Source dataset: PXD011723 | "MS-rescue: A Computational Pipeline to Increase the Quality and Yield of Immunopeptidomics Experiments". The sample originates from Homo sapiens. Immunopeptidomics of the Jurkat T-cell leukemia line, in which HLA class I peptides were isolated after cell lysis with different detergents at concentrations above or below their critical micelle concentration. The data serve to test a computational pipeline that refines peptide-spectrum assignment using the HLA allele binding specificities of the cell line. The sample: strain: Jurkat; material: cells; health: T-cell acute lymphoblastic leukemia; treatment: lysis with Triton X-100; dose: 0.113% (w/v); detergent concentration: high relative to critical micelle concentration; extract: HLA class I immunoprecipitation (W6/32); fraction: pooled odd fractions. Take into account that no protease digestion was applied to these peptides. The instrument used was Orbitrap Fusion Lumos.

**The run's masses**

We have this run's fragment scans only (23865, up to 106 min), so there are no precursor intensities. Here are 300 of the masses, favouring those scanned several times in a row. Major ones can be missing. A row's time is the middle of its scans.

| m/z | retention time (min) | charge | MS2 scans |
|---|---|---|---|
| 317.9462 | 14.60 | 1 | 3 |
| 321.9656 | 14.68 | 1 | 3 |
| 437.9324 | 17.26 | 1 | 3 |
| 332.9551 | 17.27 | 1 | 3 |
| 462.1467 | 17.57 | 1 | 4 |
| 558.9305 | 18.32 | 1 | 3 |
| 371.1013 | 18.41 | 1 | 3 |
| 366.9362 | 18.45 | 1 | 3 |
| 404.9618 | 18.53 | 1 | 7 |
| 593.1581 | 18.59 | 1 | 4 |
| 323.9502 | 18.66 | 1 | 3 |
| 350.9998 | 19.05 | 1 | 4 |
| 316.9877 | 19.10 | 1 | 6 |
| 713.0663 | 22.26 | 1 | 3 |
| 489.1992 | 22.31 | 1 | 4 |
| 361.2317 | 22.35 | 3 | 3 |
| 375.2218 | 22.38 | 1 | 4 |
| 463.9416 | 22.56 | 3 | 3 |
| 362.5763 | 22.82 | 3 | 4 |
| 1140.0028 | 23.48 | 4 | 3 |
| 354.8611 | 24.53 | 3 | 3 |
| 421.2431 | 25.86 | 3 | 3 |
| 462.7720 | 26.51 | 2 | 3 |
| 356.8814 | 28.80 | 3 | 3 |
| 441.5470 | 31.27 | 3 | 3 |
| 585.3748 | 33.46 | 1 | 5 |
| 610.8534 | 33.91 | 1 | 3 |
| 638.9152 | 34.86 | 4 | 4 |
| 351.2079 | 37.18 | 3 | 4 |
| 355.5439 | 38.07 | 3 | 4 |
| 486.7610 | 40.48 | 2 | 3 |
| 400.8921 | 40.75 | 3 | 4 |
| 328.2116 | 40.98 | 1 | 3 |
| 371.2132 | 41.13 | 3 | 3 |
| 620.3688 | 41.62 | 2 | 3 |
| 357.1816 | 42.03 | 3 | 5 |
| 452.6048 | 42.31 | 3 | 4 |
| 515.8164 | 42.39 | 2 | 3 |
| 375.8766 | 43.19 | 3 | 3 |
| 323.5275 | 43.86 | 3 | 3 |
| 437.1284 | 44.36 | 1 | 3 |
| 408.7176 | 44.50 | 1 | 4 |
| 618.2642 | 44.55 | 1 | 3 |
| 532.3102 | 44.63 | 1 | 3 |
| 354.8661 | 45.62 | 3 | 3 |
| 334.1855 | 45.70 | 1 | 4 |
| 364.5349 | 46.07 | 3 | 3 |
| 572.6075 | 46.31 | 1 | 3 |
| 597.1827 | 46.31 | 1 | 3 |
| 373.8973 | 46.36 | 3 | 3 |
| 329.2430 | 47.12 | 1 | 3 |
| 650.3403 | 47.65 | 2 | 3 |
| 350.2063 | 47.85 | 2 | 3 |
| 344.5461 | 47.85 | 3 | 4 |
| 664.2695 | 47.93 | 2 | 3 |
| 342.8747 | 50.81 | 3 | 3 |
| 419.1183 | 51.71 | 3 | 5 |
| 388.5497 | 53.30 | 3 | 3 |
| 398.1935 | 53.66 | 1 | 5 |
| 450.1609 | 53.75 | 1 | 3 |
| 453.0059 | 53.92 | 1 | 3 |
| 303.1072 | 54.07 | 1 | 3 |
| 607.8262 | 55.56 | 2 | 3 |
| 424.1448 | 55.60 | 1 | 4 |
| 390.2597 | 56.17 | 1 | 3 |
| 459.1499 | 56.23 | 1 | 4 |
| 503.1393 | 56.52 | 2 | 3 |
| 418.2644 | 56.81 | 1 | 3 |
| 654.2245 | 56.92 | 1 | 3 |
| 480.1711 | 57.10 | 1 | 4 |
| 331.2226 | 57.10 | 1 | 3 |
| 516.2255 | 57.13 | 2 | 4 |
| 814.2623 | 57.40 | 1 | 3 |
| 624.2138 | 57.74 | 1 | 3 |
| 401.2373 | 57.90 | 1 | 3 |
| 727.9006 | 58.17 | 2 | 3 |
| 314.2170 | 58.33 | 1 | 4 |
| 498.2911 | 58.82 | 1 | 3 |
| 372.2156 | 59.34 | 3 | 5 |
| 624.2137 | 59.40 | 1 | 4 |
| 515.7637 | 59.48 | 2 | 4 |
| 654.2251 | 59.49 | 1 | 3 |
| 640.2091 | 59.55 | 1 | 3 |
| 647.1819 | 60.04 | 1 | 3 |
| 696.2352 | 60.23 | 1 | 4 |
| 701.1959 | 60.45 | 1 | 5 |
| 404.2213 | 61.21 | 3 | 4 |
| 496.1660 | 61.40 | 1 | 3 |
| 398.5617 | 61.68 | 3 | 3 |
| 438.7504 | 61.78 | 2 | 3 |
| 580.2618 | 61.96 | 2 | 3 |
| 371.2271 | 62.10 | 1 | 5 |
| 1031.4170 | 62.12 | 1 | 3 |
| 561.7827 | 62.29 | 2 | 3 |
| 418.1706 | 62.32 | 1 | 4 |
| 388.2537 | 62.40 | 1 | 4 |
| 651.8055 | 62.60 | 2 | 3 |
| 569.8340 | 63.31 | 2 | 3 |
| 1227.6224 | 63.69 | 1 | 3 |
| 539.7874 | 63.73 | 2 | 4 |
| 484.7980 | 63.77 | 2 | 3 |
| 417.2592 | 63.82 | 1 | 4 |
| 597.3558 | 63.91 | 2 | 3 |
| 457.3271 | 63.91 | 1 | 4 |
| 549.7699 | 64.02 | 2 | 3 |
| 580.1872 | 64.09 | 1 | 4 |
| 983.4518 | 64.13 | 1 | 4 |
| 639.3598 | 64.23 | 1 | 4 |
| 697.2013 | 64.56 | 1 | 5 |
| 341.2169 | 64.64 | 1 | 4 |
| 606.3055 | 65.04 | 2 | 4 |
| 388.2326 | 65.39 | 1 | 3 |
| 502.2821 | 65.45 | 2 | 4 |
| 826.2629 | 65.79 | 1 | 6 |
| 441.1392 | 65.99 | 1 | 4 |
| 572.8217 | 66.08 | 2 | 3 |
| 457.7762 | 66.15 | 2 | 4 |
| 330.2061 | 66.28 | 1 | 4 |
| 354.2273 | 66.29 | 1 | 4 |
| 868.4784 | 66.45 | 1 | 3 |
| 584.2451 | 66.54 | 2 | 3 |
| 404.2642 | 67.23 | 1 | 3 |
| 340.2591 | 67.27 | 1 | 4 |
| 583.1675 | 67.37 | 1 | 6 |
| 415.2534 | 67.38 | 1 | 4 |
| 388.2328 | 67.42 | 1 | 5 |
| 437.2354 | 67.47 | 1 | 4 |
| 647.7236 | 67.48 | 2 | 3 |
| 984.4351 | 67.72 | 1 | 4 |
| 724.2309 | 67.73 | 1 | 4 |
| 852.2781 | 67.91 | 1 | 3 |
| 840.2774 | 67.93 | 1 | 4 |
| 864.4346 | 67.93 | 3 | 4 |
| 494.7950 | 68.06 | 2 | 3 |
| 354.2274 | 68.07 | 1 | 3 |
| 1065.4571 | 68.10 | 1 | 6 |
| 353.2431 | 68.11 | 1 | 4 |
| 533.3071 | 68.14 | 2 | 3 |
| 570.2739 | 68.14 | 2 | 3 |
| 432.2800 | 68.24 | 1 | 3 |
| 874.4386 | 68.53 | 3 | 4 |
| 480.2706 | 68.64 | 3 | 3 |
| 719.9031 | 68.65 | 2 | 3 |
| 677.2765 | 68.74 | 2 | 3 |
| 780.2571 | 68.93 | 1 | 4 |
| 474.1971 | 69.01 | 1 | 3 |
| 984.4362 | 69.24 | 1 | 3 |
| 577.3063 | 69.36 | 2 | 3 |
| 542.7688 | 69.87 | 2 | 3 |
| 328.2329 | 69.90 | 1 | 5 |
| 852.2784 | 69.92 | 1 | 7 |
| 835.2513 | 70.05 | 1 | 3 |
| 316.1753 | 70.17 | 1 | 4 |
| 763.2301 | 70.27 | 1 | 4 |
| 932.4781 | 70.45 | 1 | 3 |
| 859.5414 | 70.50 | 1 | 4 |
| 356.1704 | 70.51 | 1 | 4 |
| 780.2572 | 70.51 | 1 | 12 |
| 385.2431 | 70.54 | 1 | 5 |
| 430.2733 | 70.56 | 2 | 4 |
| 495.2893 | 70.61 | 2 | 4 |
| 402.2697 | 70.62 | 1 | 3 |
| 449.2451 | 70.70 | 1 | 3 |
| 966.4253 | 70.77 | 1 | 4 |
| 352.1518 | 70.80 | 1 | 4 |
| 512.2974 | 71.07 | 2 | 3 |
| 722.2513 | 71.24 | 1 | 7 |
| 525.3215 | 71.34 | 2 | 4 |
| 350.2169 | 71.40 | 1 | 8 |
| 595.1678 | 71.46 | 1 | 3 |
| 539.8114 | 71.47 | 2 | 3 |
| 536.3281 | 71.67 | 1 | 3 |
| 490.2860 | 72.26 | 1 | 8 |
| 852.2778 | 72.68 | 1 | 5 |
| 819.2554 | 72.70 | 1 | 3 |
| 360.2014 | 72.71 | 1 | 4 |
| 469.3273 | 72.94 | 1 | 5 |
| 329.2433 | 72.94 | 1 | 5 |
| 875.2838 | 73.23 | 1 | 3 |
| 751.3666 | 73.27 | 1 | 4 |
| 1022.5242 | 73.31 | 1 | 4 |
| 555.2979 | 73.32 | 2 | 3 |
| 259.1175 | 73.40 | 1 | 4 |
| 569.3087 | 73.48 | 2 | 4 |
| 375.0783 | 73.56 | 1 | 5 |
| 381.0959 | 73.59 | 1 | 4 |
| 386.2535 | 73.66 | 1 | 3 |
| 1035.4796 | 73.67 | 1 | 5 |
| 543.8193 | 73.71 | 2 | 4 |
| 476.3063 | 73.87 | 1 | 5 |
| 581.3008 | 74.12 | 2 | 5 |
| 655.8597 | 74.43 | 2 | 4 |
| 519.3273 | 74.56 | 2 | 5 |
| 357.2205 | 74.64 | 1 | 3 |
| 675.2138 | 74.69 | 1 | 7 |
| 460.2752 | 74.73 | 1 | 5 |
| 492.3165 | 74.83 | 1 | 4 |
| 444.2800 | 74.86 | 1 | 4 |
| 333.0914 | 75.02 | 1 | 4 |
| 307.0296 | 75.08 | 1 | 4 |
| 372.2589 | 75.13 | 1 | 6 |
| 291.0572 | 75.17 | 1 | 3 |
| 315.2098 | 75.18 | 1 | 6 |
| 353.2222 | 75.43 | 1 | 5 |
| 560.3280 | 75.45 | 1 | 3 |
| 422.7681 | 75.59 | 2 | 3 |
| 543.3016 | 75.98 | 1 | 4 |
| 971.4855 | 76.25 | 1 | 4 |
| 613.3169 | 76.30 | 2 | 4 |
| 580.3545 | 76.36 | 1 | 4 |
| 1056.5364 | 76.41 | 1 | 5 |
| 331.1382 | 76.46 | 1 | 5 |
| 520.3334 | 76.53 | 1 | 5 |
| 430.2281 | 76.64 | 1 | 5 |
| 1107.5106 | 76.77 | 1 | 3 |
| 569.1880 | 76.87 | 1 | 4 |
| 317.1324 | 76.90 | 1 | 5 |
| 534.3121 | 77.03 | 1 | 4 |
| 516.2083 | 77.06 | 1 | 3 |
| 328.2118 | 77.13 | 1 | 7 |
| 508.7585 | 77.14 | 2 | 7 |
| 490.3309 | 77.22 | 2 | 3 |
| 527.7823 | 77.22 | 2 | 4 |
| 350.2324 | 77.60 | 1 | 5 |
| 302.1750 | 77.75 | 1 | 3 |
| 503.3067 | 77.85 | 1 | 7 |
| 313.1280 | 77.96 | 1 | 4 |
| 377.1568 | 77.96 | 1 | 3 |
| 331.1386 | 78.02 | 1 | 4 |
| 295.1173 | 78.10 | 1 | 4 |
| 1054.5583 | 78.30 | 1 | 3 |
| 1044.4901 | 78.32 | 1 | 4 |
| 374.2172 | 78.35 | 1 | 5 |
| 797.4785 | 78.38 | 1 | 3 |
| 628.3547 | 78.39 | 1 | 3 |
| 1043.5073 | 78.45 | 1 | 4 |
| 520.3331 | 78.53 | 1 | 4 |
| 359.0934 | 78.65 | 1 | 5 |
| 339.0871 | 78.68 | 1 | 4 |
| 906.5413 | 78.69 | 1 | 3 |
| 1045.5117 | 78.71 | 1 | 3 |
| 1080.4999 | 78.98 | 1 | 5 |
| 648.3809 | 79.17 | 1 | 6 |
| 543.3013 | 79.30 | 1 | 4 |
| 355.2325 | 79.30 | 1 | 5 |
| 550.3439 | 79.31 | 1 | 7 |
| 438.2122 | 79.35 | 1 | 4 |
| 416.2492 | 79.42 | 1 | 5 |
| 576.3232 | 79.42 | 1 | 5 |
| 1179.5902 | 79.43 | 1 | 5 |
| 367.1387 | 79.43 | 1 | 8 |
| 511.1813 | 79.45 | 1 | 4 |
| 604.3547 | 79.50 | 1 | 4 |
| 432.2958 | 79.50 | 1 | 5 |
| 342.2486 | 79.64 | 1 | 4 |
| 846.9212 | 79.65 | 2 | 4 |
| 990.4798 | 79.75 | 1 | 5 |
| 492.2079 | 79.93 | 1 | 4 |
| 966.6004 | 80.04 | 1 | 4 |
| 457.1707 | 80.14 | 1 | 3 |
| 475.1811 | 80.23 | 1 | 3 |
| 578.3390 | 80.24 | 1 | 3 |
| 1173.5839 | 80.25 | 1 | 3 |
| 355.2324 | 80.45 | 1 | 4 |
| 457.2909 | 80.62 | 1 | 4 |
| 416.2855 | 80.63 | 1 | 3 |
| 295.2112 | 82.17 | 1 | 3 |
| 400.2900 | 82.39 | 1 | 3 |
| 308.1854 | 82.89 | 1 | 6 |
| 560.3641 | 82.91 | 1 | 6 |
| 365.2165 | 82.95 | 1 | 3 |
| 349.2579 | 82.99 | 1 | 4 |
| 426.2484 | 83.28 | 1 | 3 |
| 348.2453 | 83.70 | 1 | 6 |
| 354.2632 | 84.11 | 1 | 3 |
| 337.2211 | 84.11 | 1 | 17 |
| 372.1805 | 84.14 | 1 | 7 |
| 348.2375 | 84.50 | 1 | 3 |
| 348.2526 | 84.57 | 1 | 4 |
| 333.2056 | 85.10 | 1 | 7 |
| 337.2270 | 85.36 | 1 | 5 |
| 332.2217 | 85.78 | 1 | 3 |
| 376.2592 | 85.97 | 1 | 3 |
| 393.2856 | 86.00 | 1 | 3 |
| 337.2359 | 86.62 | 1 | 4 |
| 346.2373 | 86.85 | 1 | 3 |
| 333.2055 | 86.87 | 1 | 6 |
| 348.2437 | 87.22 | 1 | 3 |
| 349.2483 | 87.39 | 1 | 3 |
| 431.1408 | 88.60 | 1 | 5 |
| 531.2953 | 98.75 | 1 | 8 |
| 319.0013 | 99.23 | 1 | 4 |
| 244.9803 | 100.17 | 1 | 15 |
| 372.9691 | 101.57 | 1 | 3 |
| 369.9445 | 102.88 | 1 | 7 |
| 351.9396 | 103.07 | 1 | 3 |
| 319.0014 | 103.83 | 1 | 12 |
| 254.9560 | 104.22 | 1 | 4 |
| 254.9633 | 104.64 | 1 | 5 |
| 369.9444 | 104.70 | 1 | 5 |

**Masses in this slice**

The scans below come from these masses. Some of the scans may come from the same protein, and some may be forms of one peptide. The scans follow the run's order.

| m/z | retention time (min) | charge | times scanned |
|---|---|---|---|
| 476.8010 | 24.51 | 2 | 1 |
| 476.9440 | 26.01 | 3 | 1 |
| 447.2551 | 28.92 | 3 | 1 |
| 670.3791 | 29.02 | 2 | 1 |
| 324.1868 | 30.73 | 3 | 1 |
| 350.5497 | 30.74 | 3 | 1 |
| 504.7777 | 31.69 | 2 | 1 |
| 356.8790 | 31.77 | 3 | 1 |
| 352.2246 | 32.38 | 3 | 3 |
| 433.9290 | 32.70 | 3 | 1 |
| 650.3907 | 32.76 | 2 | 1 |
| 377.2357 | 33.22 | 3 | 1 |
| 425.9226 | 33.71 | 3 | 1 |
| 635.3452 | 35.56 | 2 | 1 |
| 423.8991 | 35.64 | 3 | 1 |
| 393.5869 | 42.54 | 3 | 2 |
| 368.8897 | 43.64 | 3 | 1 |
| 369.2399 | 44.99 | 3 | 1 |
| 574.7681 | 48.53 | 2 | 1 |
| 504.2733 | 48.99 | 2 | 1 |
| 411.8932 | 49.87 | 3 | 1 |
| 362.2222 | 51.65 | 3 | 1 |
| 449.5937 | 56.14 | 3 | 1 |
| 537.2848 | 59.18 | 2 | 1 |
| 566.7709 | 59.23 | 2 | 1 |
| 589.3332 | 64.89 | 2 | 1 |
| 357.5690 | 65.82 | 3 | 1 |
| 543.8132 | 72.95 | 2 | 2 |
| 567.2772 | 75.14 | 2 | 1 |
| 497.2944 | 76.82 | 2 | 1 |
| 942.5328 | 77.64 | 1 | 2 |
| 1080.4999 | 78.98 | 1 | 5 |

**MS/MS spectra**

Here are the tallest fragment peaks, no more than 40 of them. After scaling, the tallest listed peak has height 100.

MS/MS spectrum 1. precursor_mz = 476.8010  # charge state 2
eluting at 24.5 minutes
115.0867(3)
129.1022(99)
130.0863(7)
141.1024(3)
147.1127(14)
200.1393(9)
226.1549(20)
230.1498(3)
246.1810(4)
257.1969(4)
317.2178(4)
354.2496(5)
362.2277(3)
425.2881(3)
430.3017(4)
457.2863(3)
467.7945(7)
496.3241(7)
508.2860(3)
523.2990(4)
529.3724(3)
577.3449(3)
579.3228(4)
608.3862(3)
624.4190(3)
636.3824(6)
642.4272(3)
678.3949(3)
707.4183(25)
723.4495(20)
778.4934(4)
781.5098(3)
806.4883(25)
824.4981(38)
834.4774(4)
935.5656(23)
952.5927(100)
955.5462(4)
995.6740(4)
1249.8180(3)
Fragment matches: y1-H2O+ (129.10); y1-NH3+ (130.09); y1+ (147.11); b2+ (230.15); y2+ (246.18); y3+ (317.22); y7++ (362.23); y4+ (430.30); precursor-H2O++ (467.79); b5+ (523.30); y5+ (529.37); a6+ (608.39); b6+ (636.38); b7+ (707.42); y7+ (723.45); a8+ (778.49); b8+ (806.49); y8+ (824.50); precursor+ (952.59)
Candidate: KTGHVIAVK 0.99
From: Dual specificity mitogen-activated protein kinase kinase 7 (MAP2K7, O14733)

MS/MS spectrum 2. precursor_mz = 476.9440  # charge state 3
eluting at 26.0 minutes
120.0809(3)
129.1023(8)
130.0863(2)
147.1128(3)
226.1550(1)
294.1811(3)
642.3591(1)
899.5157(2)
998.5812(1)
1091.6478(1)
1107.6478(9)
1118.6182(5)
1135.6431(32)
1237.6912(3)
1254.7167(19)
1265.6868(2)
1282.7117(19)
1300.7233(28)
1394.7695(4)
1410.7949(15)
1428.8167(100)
Fragment matches: imm(F) (120.08); y1-H2O+ (129.10); y1-NH3+ (130.09); y1+ (147.11); y2+ (294.18); b8+ (899.52); b9+ (998.58); a10+ (1107.65); b10-NH3+ (1118.62); b10+ (1135.64); a11+ (1254.72); b11-NH3+ (1265.69); b11+ (1282.71); y11+ (1300.72); precursor+ (1428.82)
Candidate: KSRGSNLRVHFK 0.90
From: Large ribosomal subunit protein uL22 (RPL17, P18621)

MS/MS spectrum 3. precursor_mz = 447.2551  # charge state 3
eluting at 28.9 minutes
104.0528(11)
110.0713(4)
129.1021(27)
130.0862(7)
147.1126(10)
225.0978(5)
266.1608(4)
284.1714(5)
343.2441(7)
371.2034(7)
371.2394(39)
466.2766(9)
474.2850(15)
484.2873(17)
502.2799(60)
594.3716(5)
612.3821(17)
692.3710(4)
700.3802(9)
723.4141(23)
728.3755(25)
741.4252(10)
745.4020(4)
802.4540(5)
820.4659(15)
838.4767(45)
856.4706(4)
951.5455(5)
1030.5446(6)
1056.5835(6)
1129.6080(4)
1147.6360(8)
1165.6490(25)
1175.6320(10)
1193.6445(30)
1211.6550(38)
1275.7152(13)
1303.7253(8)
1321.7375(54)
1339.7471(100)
Fragment matches: imm(M) (104.05); imm(H) (110.07); y1-H2O+ (129.10); y1-NH3+ (130.09); y1+ (147.11); int. SH (225.10); y2-H2O+ (266.16); y2+ (284.17); a3+ (343.24); y3+ (371.20); b3+ (371.24); y4-H2O+ (466.28); a4+ (474.29); y4+ (484.29); b4+ (502.28); y5-H2O+ (594.37); y5+ (612.38); int. PEKLSH (692.37); a6+ (700.38); y6-H2O+ (723.41); b6+ (728.38); y6+ (741.43); y7-H2O+ (820.47); y7+ (838.48); b7+ (856.47); b8-H2O+ (951.55); b9+ (1056.58); y10-H2O+ (1165.65); b10-H2O+ (1175.63); b10+ (1193.64); precursor+ (1339.75)
Candidate: RTLMPEKLSHK 0.99
From: Small ribosomal subunit protein uS7m (MRPS7, Q9Y2R9)

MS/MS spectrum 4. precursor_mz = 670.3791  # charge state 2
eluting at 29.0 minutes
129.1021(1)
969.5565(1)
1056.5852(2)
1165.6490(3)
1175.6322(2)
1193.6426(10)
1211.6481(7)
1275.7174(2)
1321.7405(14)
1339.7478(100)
Fragment matches: y1-H2O+ (129.10); b8+ (969.56); b9+ (1056.59); y10-H2O+ (1165.65); b10-H2O+ (1175.63); b10+ (1193.64); precursor+ (1339.75)
Candidate: RTLMPEKLSHK 0.90
From: Small ribosomal subunit protein uS7m (MRPS7, Q9Y2R9)

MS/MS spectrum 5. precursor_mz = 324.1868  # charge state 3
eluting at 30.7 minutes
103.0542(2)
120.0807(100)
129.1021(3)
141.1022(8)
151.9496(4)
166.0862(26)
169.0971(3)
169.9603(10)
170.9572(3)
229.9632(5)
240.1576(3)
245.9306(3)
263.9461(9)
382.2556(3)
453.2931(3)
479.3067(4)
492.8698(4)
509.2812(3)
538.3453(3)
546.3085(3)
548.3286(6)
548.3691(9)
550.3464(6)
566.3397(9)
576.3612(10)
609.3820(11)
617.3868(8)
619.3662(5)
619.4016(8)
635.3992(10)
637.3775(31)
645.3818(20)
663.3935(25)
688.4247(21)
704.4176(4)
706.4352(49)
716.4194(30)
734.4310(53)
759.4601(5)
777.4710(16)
Fragment matches: imm(F) (120.08); a2+ (141.10); y1+ (166.09); b2+ (169.10); int. PKR (382.26); b4+ (453.29); int. PKRP (479.31); b5+ (550.35); int. PKRPP (576.36); int. PKRPPS (663.39); a7+ (706.44); b7-H2O+ (716.42); b7+ (734.43)
Candidate: APKRPPSAF 0.99
From: High mobility group protein B1 (HMGB1, P09429) (or a close relative)

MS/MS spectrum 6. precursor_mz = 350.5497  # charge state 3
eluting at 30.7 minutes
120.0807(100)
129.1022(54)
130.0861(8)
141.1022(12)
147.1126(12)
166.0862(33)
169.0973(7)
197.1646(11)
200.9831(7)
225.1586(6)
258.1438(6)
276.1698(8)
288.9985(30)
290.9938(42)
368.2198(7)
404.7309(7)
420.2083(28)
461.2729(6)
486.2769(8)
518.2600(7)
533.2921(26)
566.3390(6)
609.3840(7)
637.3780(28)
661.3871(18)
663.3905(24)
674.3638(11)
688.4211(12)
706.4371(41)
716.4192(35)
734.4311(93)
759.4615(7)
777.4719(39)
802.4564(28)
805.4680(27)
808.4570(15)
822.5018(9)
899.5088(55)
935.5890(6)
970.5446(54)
Fragment matches: imm(F) (120.08); y1-H2O+ (129.10); y1-NH3+ (130.09); y1+ (147.11); b2-NH3+ (225.16); y2-H2O+ (258.14); y7++ (404.73); y4+ (420.21); y8++ (461.27); y5+ (533.29); y6+ (661.39); y7+ (808.46)
Candidate: KIFKLGSEK 0.99
From: STE20-like serine/threonine-protein kinase (SLK, Q9H2G2)

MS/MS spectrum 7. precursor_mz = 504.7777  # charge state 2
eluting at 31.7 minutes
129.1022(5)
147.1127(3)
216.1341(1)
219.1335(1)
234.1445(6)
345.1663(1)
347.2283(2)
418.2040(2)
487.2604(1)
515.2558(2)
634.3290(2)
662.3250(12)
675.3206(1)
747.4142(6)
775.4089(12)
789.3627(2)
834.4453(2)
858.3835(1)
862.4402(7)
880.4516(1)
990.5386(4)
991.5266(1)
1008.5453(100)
Fragment matches: y1-H2O+ (129.10); y1+ (147.11); y2-H2O+ (216.13); y2+ (234.14); y3+ (347.23); b4+ (418.20); a5+ (487.26); b5+ (515.26); a6+ (634.33); b6+ (662.33); a7+ (747.41); b7+ (775.41); a8+ (834.45); b8+ (862.44); precursor+ (1008.55)
Candidate: RSSSPFLSK 0.99
From: Cyclin-dependent kinase 12 (CDK12, Q9NYV4)

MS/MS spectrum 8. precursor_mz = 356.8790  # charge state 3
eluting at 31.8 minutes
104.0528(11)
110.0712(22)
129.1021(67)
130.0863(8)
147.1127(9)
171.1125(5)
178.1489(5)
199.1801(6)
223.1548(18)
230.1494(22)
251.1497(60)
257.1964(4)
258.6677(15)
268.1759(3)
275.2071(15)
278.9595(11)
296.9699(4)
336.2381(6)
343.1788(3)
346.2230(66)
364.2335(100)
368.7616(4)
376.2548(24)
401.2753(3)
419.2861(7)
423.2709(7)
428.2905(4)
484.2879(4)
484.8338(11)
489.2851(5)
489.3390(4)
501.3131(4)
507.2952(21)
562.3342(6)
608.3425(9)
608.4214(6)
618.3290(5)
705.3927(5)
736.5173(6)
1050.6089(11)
Fragment matches: imm(M) (104.05); imm(H) (110.07); y1-H2O+ (129.10); y1-NH3+ (130.09); y1+ (147.11); a2+ (223.15); int. TK (230.15); b2+ (251.15); y2-H2O+ (257.20); y2+ (275.21); a3+ (336.24); b3-H2O+ (346.22); b3+ (364.23); y3+ (376.25); y4-H2O+ (489.29); y4+ (507.30); b5+ (562.33); y5+ (608.34); y6+ (705.39)
Candidate: HLIPTMTKK 0.99
From: Protein FAM136A (FAM136A, Q96C01)

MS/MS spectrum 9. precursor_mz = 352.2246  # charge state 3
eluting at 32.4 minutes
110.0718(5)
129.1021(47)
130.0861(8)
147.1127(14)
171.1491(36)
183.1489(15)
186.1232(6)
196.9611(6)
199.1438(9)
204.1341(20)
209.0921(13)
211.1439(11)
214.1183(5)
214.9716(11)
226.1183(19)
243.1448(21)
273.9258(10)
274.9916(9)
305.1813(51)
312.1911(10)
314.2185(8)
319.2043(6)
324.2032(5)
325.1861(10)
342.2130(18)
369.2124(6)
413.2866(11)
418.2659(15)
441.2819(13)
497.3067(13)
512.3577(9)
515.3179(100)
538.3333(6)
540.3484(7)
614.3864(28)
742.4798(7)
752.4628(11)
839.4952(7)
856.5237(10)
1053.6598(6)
Fragment matches: y1-H2O+ (129.10); y1-NH3+ (130.09); y1+ (147.11); a2+ (171.15); int. PL-CO (183.15); y2-H2O+ (186.12); b2+ (199.14); y2+ (204.13); int. PL (211.14); int. VN (214.12); int. NK (243.14); y3+ (305.18); int. PLT (312.19); b6++ (319.20); int. VNK (342.21); int. PLTG (369.21); a4+ (413.29); y4+ (418.27); b4+ (441.28); y5-H2O+ (497.31); a5+ (512.36); y5+ (515.32); b5+ (540.35); y6+ (614.39); y7+ (742.48); y8-NH3+ (839.50); y8+ (856.52)
Candidate: VVNKVPLTGK 0.99
From: Transmembrane protein 263 (TMEM263, Q8WUH6)

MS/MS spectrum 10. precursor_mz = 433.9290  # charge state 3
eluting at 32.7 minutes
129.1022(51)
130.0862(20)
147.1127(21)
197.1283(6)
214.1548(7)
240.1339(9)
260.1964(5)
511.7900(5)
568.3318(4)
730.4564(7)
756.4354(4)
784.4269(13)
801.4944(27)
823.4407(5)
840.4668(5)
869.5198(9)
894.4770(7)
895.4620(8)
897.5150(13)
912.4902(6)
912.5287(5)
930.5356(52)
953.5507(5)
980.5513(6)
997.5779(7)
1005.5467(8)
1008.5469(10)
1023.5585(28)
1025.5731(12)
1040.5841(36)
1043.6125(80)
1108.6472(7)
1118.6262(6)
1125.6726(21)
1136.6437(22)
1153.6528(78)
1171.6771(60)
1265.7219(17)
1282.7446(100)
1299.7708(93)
Fragment matches: y1-H2O+ (129.10); y1-NH3+ (130.09); y1+ (147.11); b2-NH3+ (240.13); y2+ (260.20); b9-H2O++ (511.79); b10-H2O++ (568.33); y6+ (730.46); y7+ (801.49); b7-NH3+ (823.44); b7+ (840.47); y8-H2O+ (912.53); y8+ (930.54); b8+ (953.55); b9-NH3+ (1023.56); b9+ (1040.58); y9+ (1043.61); b10-NH3+ (1136.64); y10+ (1171.68); precursor+ (1299.77)
Candidate: KQLEANRLSLK 0.99
From: Zinc finger CCHC domain-containing protein 9 (ZCCHC9, Q8N567)

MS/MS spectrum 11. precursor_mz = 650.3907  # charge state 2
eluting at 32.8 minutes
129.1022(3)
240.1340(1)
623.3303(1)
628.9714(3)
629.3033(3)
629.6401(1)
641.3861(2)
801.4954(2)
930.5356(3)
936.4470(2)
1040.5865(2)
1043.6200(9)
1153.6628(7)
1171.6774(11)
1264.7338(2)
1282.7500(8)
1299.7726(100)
Same neutral mass as scan 10, at another charge and at about the same time. The peaks in common include scan 10's b9+, y7+, y8+, y9+ and y10+.
Fragment matches: y1-H2O+ (129.10); b2-NH3+ (240.13); precursor-H2O++ (641.39); y7+ (801.50); y8+ (930.54); b9+ (1040.59); y9+ (1043.62); b10+ (1153.66); y10+ (1171.68); precursor+ (1299.77)
Candidate: KQLEANRLSLK 0.99
From: Zinc finger CCHC domain-containing protein 9 (ZCCHC9, Q8N567)

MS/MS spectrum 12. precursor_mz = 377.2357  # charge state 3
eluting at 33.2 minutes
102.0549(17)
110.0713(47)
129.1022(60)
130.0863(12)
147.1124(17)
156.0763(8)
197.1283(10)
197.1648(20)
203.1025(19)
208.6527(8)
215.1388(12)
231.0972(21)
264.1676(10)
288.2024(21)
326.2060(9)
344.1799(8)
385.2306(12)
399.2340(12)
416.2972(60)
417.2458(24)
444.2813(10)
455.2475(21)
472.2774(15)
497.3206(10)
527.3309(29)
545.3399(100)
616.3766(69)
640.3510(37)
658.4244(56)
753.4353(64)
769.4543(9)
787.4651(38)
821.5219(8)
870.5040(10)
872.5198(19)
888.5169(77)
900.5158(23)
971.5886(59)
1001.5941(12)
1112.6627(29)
Fragment matches: imm(E) (102.05); y1-H2O+ (129.10); y1-NH3+ (130.09); y1+ (147.11); int. IT-H2O (197.13); int. TE-CO (203.10); y3++ (208.65); int. IT (215.14); int. TE (231.10); y4-H2O++ (264.17); b3-NH3+ (326.21); int. ITE (344.18); y6-H2O++ (385.23); int. ELR (399.23); y3+ (416.30); a4+ (444.28); b4-NH3+ (455.25); b4+ (472.28); y4-H2O+ (527.33); y4+ (545.34); y5+ (658.42); y6-H2O+ (769.45); y6+ (787.47); y7-H2O+ (870.50); y7+ (888.52); y8+ (1001.59)
Candidate: KITEIELRK 0.99
From: Cleavage and polyadenylation specificity factor subunit 2 (CPSF2, Q9P2I0)

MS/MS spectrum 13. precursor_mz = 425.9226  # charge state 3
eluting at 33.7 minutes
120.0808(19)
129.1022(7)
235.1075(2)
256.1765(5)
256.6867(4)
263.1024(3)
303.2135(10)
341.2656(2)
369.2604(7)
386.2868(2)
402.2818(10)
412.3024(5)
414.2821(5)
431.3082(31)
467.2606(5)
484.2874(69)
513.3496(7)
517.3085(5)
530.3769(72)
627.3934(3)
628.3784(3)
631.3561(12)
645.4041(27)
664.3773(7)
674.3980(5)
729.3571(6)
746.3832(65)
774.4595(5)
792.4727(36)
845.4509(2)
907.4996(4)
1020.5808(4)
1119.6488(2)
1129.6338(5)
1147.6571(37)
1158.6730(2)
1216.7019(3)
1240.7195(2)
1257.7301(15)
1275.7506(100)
Fragment matches: b2-NH3++ (120.08); y1-H2O+ (129.10); int. DF-CO (235.11); b2+ (256.18); int. DF (263.10); y2+ (303.21); a3+ (341.27); b3+ (369.26); y3-NH3+ (414.28); y3+ (431.31); b4-NH3+ (467.26); b4+ (484.29); y4-NH3+ (513.35); y4+ (530.38); y5-H2O+ (627.39); y5-NH3+ (628.38); b5+ (631.36); y5+ (645.40); b6-NH3+ (729.36); b6+ (746.38); y6-H2O+ (774.46); y6+ (792.47); b7+ (845.45); y7+ (907.50); y8+ (1020.58); y9+ (1119.65); precursor+ (1275.75)
Candidate: RVLDFDVKRK 0.99
From: E3 ubiquitin-protein ligase HUWE1 (HUWE1, Q7Z6Z7)

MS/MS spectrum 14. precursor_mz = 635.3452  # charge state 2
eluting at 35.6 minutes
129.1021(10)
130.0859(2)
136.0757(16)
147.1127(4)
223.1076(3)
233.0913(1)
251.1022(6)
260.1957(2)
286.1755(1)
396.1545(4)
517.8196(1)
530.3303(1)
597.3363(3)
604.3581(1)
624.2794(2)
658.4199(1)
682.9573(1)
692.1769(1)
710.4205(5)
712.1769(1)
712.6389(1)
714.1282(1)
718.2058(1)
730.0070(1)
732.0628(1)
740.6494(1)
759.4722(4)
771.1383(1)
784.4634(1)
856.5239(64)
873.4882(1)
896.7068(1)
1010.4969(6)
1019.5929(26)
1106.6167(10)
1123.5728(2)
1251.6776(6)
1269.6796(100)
Fragment matches: y1-H2O+ (129.10); y1-NH3+ (130.09); imm(Y) (136.08); y1+ (147.11); a2+ (223.11); b2-H2O+ (233.09); b2+ (251.10); y2+ (260.20); b3-H2O+ (396.15); y5+ (530.33); int. PTKQAA (597.34); y6+ (658.42); y7+ (759.47); y8+ (856.52); b9+ (1010.50); y9+ (1019.59); y10+ (1106.62); b10+ (1123.57); precursor+ (1269.68)
Candidate: YSYPTKQAALK 0.99
From: Sodium-coupled neutral amino acid symporter 2 (SLC38A2, Q96QD8)

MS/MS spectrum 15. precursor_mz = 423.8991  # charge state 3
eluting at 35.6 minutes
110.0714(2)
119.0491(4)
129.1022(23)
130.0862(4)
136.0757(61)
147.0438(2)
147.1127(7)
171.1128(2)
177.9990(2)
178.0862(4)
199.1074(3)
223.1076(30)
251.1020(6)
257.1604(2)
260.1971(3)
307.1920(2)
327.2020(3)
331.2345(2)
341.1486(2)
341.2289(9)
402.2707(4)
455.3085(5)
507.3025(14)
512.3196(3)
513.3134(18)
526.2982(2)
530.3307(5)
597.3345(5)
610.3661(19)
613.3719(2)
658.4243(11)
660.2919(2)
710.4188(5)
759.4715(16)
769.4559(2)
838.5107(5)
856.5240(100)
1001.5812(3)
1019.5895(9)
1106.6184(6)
Same neutral mass as scan 14, in a different charge state and at about the same time. Recurring here: that scan's y1+, y2+, y5+, y6+, y7+, y8+, y9+ and y10+.
Fragment matches: y1-H2O+ (129.10); y1-NH3+ (130.09); imm(Y) (136.08); y1+ (147.11); int. PT-CO (171.11); int. PT (199.11); a2+ (223.11); b2+ (251.10); int. KQ (257.16); y2+ (260.20); int. PTK (327.20); y3+ (331.23); y4+ (402.27); int. PTKQA (526.30); y5+ (530.33); int. PTKQAA (597.33); y6+ (658.42); y7+ (759.47); y8-H2O+ (838.51); y8+ (856.52); y9-H2O+ (1001.58); y9+ (1019.59); y10+ (1106.62)
Candidate: YSYPTKQAALK 0.99
From: Sodium-coupled neutral amino acid symporter 2 (SLC38A2, Q96QD8)

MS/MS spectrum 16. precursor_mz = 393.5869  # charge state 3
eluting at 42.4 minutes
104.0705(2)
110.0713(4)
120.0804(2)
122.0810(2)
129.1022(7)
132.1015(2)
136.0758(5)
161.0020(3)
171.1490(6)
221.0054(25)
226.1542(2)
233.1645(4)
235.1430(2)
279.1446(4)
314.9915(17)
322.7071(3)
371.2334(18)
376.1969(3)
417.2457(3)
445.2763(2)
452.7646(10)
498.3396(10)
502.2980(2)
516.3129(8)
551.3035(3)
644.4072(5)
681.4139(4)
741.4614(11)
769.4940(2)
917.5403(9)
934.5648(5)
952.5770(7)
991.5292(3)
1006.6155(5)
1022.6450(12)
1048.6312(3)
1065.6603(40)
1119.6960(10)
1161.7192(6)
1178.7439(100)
Fragment matches: y1+ (132.10); y4+ (498.34); b5-NH3+ (551.30); b6+ (681.41); y7+ (769.49); b8-NH3+ (917.54); b8+ (934.56); y9+ (1022.65); precursor+ (1178.74)
Candidate: RPRSALPRLL 0.90
From: Frizzled-2 (FZD2, Q14332)

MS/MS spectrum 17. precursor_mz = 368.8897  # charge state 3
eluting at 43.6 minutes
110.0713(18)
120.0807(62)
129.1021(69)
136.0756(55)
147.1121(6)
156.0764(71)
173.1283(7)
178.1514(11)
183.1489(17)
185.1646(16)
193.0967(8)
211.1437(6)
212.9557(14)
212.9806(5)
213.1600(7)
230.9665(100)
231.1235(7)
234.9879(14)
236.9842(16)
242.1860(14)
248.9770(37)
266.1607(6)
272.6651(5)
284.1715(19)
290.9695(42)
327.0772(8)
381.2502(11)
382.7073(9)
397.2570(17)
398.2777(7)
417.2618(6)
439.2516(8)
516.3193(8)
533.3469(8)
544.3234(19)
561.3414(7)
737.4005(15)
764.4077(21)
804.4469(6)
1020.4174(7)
Fragment matches: imm(H) (110.07); imm(F) (120.08); imm(Y) (136.08); y1+ (156.08); int. VL-CO (185.16); b2-NH3+ (211.14); int. VL (213.16); int. LK (242.19); y2-H2O+ (266.16); y4++ (272.67); y2+ (284.17); b4-NH3+ (381.25); y6++ (382.71); y3+ (397.26); b4+ (398.28); y7++ (439.25); a5+ (533.35); y4+ (544.32); b5+ (561.34); y6+ (764.41)
Candidate: KVLGYFLKH 0.99
From: Neurobeachin (NBEA, Q8NFP9)

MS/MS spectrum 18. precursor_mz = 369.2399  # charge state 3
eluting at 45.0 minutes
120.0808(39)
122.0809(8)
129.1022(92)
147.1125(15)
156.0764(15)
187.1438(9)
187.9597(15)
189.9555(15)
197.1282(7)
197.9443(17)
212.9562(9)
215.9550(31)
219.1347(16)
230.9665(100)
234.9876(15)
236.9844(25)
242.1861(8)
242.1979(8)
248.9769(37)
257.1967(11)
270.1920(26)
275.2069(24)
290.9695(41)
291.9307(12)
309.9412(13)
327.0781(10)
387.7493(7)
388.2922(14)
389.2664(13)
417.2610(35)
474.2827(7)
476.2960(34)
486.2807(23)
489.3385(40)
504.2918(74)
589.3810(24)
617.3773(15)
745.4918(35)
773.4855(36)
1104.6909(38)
Fragment matches: imm(F) (120.08); y1-H2O+ (129.10); y1+ (147.11); a2+ (242.20); y2-H2O+ (257.20); b2+ (270.19); y2+ (275.21); y3+ (388.29); a3+ (389.27); b3+ (417.26); a4+ (476.30); b4-H2O+ (486.28); y4+ (489.34); b4+ (504.29); a5+ (589.38); b5+ (617.38)
Candidate: RLFSLTLKK 0.99
From: Phosphofurin acidic cluster sorting protein 1 (PACS1, Q6VY07)

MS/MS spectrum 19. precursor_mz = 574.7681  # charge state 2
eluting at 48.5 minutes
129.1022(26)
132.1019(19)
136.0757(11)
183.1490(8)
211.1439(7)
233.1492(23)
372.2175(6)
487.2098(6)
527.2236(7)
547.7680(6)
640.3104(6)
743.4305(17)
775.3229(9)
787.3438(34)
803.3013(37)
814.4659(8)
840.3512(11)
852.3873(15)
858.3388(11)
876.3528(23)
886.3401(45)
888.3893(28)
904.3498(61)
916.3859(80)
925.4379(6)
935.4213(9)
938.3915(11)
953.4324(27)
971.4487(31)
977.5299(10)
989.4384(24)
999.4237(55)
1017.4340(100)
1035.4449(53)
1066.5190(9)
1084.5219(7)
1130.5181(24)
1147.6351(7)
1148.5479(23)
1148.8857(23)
Fragment matches: y1+ (132.10); imm(Y) (136.08); a2+ (183.15); b2+ (211.14); y2+ (233.15); int. PYHE (527.22); b5+ (640.31); y6+ (775.32); b6+ (787.34); int. PYHEM[Oxidation]E (803.30); b7-CH4SO+ (852.39); a7+ (888.39); b7+ (916.39); y7+ (938.39); b8-CH4SO+ (953.43); y8-CH4SO+ (971.45); a8+ (989.44); b8-H2O+ (999.42); b8+ (1017.43); y8+ (1035.44)
Candidate: LPYHEM[Oxidation]ETL 0.99
From: T-cell surface protein tactile (CD96, P40200)

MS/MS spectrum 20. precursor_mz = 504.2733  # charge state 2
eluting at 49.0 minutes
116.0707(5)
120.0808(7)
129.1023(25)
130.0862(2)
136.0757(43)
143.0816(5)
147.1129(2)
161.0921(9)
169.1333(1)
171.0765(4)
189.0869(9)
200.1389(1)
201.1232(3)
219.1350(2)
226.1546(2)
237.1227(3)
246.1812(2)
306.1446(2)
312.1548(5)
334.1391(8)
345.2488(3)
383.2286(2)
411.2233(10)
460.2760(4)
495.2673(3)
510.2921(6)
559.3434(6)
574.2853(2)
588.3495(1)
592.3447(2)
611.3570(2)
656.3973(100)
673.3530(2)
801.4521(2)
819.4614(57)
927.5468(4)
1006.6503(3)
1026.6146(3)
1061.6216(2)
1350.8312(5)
Fragment matches: y1-H2O+ (129.10); y1-NH3+ (130.09); imm(Y) (136.08); y1+ (147.11); a2+ (161.09); b2-H2O+ (171.08); b2+ (189.09); y2+ (246.18); int. PVD (312.15); b3-H2O+ (334.14); y3+ (345.25); int. PVDV (411.22); y4+ (460.28); precursor-H2O++ (495.27); int. PVDVV (510.29); y5+ (559.34); y6+ (656.40); y7-H2O+ (801.45); y7+ (819.46)
Candidate: STYPVDVVK 0.99
From: Mitochondrial basic amino acids transporter (SLC25A29, Q8N8R3)

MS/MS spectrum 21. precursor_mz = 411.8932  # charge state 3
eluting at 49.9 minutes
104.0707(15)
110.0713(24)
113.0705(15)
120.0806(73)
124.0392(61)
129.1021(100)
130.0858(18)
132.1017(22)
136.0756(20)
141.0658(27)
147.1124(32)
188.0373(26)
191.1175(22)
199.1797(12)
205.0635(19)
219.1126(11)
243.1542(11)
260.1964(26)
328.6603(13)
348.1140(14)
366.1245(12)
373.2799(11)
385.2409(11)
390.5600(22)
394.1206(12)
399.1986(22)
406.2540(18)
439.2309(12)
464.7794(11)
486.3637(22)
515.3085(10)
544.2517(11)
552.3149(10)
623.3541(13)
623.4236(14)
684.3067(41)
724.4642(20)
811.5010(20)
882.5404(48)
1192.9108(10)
Fragment matches: imm(H) (110.07); imm(F) (120.08); y1-H2O+ (129.10); y1-NH3+ (130.09); b2-CH4SO+ (141.07); y1+ (147.11); b2+ (205.06); y2+ (260.20); y3+ (373.28); precursor-CH4SO+++ (390.56); y7++ (406.25); int. STHL (439.23); y4+ (486.36); y9++ (515.31); y5+ (623.42); b7-CH4SO+ (684.31); y6+ (724.46); y7+ (811.50); y8+ (882.54)
Candidate: GM[Oxidation]FASTHLILK 0.99
From: DNA topoisomerase 2-binding protein 1 (TOPBP1, Q92547)

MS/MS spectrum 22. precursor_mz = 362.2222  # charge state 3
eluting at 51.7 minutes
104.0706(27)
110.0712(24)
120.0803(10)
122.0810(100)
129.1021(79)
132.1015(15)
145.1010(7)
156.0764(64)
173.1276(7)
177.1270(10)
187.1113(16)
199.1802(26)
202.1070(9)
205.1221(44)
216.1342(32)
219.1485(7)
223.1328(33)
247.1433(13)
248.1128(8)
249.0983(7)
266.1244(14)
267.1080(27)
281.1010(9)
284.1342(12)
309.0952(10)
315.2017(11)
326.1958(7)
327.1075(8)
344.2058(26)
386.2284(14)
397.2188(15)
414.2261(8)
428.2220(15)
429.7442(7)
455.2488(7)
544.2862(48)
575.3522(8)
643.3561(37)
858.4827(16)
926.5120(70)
Fragment matches: imm(H) (110.07); imm(F) (120.08); y1+ (156.08); a2+ (199.18); y2-H2O+ (266.12); y2-NH3+ (267.11); y2+ (284.13); int. SKV (315.20); y6++ (386.23); y3+ (397.22); y7++ (429.74); y4+ (544.29); y5+ (643.36); y7+ (858.48)
Candidate: LLSKVFLQH 0.99
From: Golgi-specific brefeldin A-resistance guanine nucleotide exchange factor 1 (GBF1, Q92538)

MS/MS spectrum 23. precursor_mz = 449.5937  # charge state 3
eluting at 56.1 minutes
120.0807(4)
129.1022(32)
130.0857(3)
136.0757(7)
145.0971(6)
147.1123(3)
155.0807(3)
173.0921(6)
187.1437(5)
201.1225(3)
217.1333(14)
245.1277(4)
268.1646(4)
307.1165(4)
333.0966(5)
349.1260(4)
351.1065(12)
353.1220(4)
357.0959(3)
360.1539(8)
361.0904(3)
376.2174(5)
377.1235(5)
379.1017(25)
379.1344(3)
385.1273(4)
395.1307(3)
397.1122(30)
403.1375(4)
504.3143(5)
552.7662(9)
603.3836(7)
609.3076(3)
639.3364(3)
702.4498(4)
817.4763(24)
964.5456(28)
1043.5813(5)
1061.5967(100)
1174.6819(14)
Fragment matches: imm(F) (120.08); y1-H2O+ (129.10); y1-NH3+ (130.09); a2+ (145.10); y1+ (147.11); b2-H2O+ (155.08); b2+ (173.09); int. PF-CO (217.13); int. PF (245.13); b3-H2O+ (268.16); int. PFD (360.15); y3+ (376.22); y4+ (504.31); y5+ (603.38); y6+ (702.45); y7+ (817.48); y8+ (964.55); y9-H2O+ (1043.58); y9+ (1061.60); y10+ (1174.68)
Candidate: ATLPFDVVKTQK 0.99
From: Mitochondrial glutathione transporter SLC25A40 (SLC25A40, Q8TBP6)

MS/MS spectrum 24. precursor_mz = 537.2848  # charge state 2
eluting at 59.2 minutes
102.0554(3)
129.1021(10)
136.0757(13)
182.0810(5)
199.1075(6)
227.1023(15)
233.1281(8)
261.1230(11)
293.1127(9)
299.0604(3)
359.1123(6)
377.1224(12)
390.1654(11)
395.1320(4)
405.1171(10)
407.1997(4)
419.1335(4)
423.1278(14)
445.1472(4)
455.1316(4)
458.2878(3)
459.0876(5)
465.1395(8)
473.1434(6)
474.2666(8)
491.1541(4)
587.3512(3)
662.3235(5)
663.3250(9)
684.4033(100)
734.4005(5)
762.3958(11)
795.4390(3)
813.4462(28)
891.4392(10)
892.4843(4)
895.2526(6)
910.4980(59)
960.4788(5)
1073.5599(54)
Fragment matches: imm(E) (102.06); imm(Y) (136.08); int. PE-CO (199.11); int. PE (227.10); a2+ (233.13); b2+ (261.12); b3+ (390.17); y4+ (474.27); y5+ (587.35); y6+ (684.40); y7-H2O+ (795.44); y7+ (813.45); y8-H2O+ (892.48); y8+ (910.50); precursor+ (1073.56)
Candidate: YPEPLGERL 0.99
From: Cullin-2 (CUL2, Q13617)

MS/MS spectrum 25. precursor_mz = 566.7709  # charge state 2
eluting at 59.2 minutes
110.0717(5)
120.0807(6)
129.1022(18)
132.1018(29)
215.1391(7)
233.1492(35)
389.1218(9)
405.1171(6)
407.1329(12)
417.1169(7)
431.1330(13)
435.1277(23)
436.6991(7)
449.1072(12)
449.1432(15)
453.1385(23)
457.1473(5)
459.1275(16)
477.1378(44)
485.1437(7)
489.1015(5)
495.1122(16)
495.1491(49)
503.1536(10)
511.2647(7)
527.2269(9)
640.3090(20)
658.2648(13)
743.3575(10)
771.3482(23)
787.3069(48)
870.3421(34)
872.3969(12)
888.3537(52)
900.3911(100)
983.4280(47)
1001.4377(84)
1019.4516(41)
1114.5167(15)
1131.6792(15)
Relative to scan 19, the neutral mass is about 15.99 Da lighter. Recurring here: scan 19's b5+, y1+ and y2+. Shifted by that mass: that scan's b6+ to 771.35, b7+ to 900.39, b8+ to 1001.44, y8+ to 1019.45.
Fragment matches: imm(H) (110.07); y1+ (132.10); y2-H2O+ (215.14); y2+ (233.15); b4+ (511.26); int. PYHE (527.23); b5+ (640.31); int. PYHEM (658.26); a6+ (743.36); b6+ (771.35); int. PYHEME (787.31); a7+ (872.40); b7+ (900.39); b8-H2O+ (983.43); b8+ (1001.44); y8+ (1019.45)
Candidate: LPYHEMETL 0.99
From: T-cell surface protein tactile (CD96, P40200)

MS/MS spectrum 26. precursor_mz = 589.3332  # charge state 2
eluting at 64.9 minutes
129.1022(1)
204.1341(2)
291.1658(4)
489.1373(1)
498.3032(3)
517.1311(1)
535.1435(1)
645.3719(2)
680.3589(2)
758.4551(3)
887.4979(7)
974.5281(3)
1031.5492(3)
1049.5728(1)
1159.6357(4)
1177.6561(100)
Fragment matches: y1-H2O+ (129.10); y2+ (204.13); y3+ (291.17); b4+ (498.30); b5+ (645.37); y6+ (680.36); b6+ (758.46); b7+ (887.50); b8+ (974.53); b9+ (1031.55); precursor+ (1177.66)
Candidate: RLIDFLESGK 0.99
From: Probable ATP-dependent RNA helicase DDX17 (DDX17, Q92841)

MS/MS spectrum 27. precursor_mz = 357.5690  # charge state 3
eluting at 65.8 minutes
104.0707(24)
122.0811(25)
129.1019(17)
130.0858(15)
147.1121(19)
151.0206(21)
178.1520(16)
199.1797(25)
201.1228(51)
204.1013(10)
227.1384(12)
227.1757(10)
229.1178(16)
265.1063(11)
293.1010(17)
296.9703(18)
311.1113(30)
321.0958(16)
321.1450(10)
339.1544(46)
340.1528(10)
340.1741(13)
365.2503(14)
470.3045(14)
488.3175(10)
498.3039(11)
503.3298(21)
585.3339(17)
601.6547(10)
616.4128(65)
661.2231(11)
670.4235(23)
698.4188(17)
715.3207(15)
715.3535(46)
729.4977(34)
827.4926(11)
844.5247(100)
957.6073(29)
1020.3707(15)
Fragment matches: y1-H2O+ (129.10); y1-NH3+ (130.09); y1+ (147.11); a2+ (199.18); b2+ (227.18); y6++ (365.25); y8-H2O++ (470.30); int. DIIR (498.30); y4+ (503.33); y5+ (616.41); y6+ (729.50); y7-NH3+ (827.49); y7+ (844.52); y8+ (957.61)
Candidate: LLDIIRSLK 0.99
From: Acyl-CoA 6-desaturase (FADS2, O95864)

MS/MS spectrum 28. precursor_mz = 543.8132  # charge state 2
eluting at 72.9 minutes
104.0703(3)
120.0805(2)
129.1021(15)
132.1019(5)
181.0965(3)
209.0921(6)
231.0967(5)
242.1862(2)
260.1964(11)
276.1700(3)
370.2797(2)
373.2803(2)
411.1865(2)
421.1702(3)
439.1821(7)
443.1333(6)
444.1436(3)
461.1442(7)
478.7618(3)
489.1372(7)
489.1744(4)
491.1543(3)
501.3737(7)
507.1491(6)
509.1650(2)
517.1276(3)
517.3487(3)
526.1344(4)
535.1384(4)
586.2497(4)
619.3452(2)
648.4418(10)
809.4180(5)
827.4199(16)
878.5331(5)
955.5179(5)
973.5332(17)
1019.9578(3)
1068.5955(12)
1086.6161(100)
Fragment matches: imm(F) (120.08); y1+ (132.10); a2+ (181.10); b2+ (209.09); y2-H2O+ (242.19); y2+ (260.20); int. KIK (370.28); y3+ (373.28); a4+ (411.19); b4-H2O+ (421.17); b4+ (439.18); y4+ (501.37); int. FKIK (517.35); b5+ (586.25); y5+ (648.44); b7-H2O+ (809.42); b7+ (827.42); y7+ (878.53); b8+ (955.52); precursor+ (1086.62)
Candidate: [Gln->pyro-Glu]-QPTEFKIKL 0.99
From: Polymerase delta-interacting protein 3 (POLDIP3, Q9BY77)

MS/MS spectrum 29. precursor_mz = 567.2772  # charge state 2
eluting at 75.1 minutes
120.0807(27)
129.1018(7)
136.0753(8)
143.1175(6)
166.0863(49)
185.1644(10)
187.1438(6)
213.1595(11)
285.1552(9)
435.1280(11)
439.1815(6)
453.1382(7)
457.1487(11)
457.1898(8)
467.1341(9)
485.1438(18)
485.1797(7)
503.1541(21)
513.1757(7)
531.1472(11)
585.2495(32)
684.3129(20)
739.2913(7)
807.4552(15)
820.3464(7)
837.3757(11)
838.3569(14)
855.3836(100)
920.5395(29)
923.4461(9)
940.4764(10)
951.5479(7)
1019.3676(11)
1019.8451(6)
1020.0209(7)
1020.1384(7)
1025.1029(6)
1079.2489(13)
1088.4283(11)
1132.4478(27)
Fragment matches: imm(F) (120.08); y1+ (166.09); int. NGL (285.16); b4-H2O+ (439.18); b4+ (457.19); b5+ (585.25); b6+ (684.31); b8-H2O+ (837.38); b8-NH3+ (838.36); b8+ (855.38)
Candidate: PETEQVNGLF 0.99
From: C-1-tetrahydrofolate synthase, cytoplasmic (MTHFD1, P11586)

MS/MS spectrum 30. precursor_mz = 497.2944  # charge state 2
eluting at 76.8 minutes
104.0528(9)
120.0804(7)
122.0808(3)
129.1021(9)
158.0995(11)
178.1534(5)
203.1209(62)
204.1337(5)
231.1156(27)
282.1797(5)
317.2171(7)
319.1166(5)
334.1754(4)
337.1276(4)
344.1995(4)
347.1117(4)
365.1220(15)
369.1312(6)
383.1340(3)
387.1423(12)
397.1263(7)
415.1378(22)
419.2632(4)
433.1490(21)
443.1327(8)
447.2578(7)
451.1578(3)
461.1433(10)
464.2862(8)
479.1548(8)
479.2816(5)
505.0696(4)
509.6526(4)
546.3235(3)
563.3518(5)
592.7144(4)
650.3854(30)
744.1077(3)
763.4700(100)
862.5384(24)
Fragment matches: imm(M) (104.05); imm(F) (120.08); y1-H2O+ (129.10); a2+ (203.12); y2+ (204.13); b2+ (231.12); y5++ (282.18); y3+ (317.22); int. SVF (334.18); b3+ (344.20); y4-NH3+ (447.26); y4+ (464.29); y5-NH3+ (546.32); y5+ (563.35); y6+ (650.39); y7+ (763.47); y8+ (862.54)
Candidate: MVLSVFIGK 0.99
From: Exportin-7 (XPO7, Q9UIA9)

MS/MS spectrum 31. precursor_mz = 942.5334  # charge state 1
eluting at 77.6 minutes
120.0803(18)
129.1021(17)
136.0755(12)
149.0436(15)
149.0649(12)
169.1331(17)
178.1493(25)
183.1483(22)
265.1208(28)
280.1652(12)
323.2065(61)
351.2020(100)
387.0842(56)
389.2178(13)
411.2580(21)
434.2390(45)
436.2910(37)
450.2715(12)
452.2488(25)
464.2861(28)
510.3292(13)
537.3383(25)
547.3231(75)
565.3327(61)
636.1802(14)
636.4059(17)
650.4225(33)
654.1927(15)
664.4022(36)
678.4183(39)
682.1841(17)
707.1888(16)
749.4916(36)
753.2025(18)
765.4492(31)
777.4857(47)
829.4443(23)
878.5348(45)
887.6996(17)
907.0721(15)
Fragment matches: a2+ (183.15); y2+ (265.12); int. PGPV (351.20); int. PVTL (411.26); a5+ (436.29); int. PGPVT (452.25); b5+ (464.29); int. PVTLV (510.33); a6+ (537.34); b6-H2O+ (547.32); b6+ (565.33); a7+ (650.42); b7+ (678.42); a8+ (749.49); y8-CH4SO+ (765.45); b8+ (777.49); y8+ (829.44); precursor-CH4SO+ (878.53)
Candidate: LPGPVTLVM[Oxidation] 0.99
From: Threonylcarbamoyl-AMP synthase (YRDC, Q86U90)

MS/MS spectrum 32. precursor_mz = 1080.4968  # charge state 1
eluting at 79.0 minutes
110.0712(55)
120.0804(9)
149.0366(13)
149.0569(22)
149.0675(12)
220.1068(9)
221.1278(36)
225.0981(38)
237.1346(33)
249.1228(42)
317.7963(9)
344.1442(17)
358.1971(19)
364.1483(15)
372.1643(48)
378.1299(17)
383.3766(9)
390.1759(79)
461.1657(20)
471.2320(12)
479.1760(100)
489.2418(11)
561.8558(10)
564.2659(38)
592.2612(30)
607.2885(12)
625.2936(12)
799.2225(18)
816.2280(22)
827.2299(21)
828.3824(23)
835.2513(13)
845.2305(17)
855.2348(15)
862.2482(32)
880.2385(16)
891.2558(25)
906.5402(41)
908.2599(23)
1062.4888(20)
Fragment matches: imm(H) (110.07); imm(F) (120.08); a2+ (221.13); int. HS (225.10); int. VH (237.13); b2+ (249.12); int. DDI (344.14); b3+ (364.15); y3-H2O+ (372.16); int. FDD (378.13); y3+ (390.18); b4-H2O+ (461.17); y4-H2O+ (471.23); b4+ (479.18); y4+ (489.24); a5+ (564.27); b5+ (592.26); b7+ (828.38); precursor-H2O+ (1062.49)
Candidate: TFDDIVHSF 0.99
From: Fatty acid synthase (FASN, P49327)

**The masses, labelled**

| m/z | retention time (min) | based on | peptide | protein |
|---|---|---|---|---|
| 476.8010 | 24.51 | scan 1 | KTGHVIAVK | MAP2K7 |
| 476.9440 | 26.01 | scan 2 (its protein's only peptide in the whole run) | KSRGSNLRVHFK | RPL17 (rests on one peptide) |
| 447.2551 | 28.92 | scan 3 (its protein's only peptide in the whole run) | RTLMPEKLSHK | MRPS7 (rests on one peptide) |
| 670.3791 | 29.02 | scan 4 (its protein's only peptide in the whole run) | RTLMPEKLSHK | MRPS7 (rests on one peptide) |
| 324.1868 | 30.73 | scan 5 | APKRPPSAF | HMGB1 (or a close relative) |
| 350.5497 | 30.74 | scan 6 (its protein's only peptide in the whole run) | KIFKLGSEK | SLK (rests on one peptide) |
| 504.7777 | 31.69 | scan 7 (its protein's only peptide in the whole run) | RSSSPFLSK | CDK12 (rests on one peptide) |
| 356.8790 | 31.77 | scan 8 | HLIPTMTKK | FAM136A |
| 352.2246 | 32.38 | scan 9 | VVNKVPLTGK | TMEM263 |
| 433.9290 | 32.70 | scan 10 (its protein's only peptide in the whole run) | KQLEANRLSLK | ZCCHC9 (rests on one peptide) |
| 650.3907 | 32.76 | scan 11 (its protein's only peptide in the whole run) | KQLEANRLSLK | ZCCHC9 (rests on one peptide) |
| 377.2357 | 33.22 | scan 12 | KITEIELRK | CPSF2 |
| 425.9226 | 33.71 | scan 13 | RVLDFDVKRK | HUWE1 |
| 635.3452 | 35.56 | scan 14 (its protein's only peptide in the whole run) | YSYPTKQAALK | SLC38A2 (rests on one peptide) |
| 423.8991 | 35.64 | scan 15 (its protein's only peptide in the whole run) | YSYPTKQAALK | SLC38A2 (rests on one peptide) |
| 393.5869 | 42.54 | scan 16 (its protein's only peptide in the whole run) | RPRSALPRLL | FZD2 (rests on one peptide) |
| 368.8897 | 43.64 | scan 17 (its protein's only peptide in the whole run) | KVLGYFLKH | NBEA (rests on one peptide) |
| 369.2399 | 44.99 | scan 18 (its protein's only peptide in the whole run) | RLFSLTLKK | PACS1 (rests on one peptide) |
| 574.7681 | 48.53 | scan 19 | LPYHEM[Oxidation]ETL | CD96 |
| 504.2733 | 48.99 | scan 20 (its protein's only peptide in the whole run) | STYPVDVVK | SLC25A29 (rests on one peptide) |
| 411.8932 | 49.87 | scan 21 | GM[Oxidation]FASTHLILK | TOPBP1 |
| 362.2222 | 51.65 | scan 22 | LLSKVFLQH | GBF1 |
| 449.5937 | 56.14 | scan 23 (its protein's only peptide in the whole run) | ATLPFDVVKTQK | SLC25A40 (rests on one peptide) |
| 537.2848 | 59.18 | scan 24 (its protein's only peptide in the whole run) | YPEPLGERL | CUL2 (rests on one peptide) |
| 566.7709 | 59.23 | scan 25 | LPYHEMETL | CD96 |
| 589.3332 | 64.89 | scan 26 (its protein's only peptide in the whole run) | RLIDFLESGK | DDX17 (rests on one peptide) |
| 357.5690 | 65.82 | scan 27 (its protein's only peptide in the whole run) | LLDIIRSLK | FADS2 (rests on one peptide) |
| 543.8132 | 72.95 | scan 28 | [Gln->pyro-Glu]-QPTEFKIKL | POLDIP3 |
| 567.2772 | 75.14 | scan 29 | PETEQVNGLF | MTHFD1 |
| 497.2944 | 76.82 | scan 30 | MVLSVFIGK | XPO7 |
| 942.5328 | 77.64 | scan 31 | LPGPVTLVM[Oxidation] | YRDC |
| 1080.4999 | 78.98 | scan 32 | TFDDIVHSF | FASN |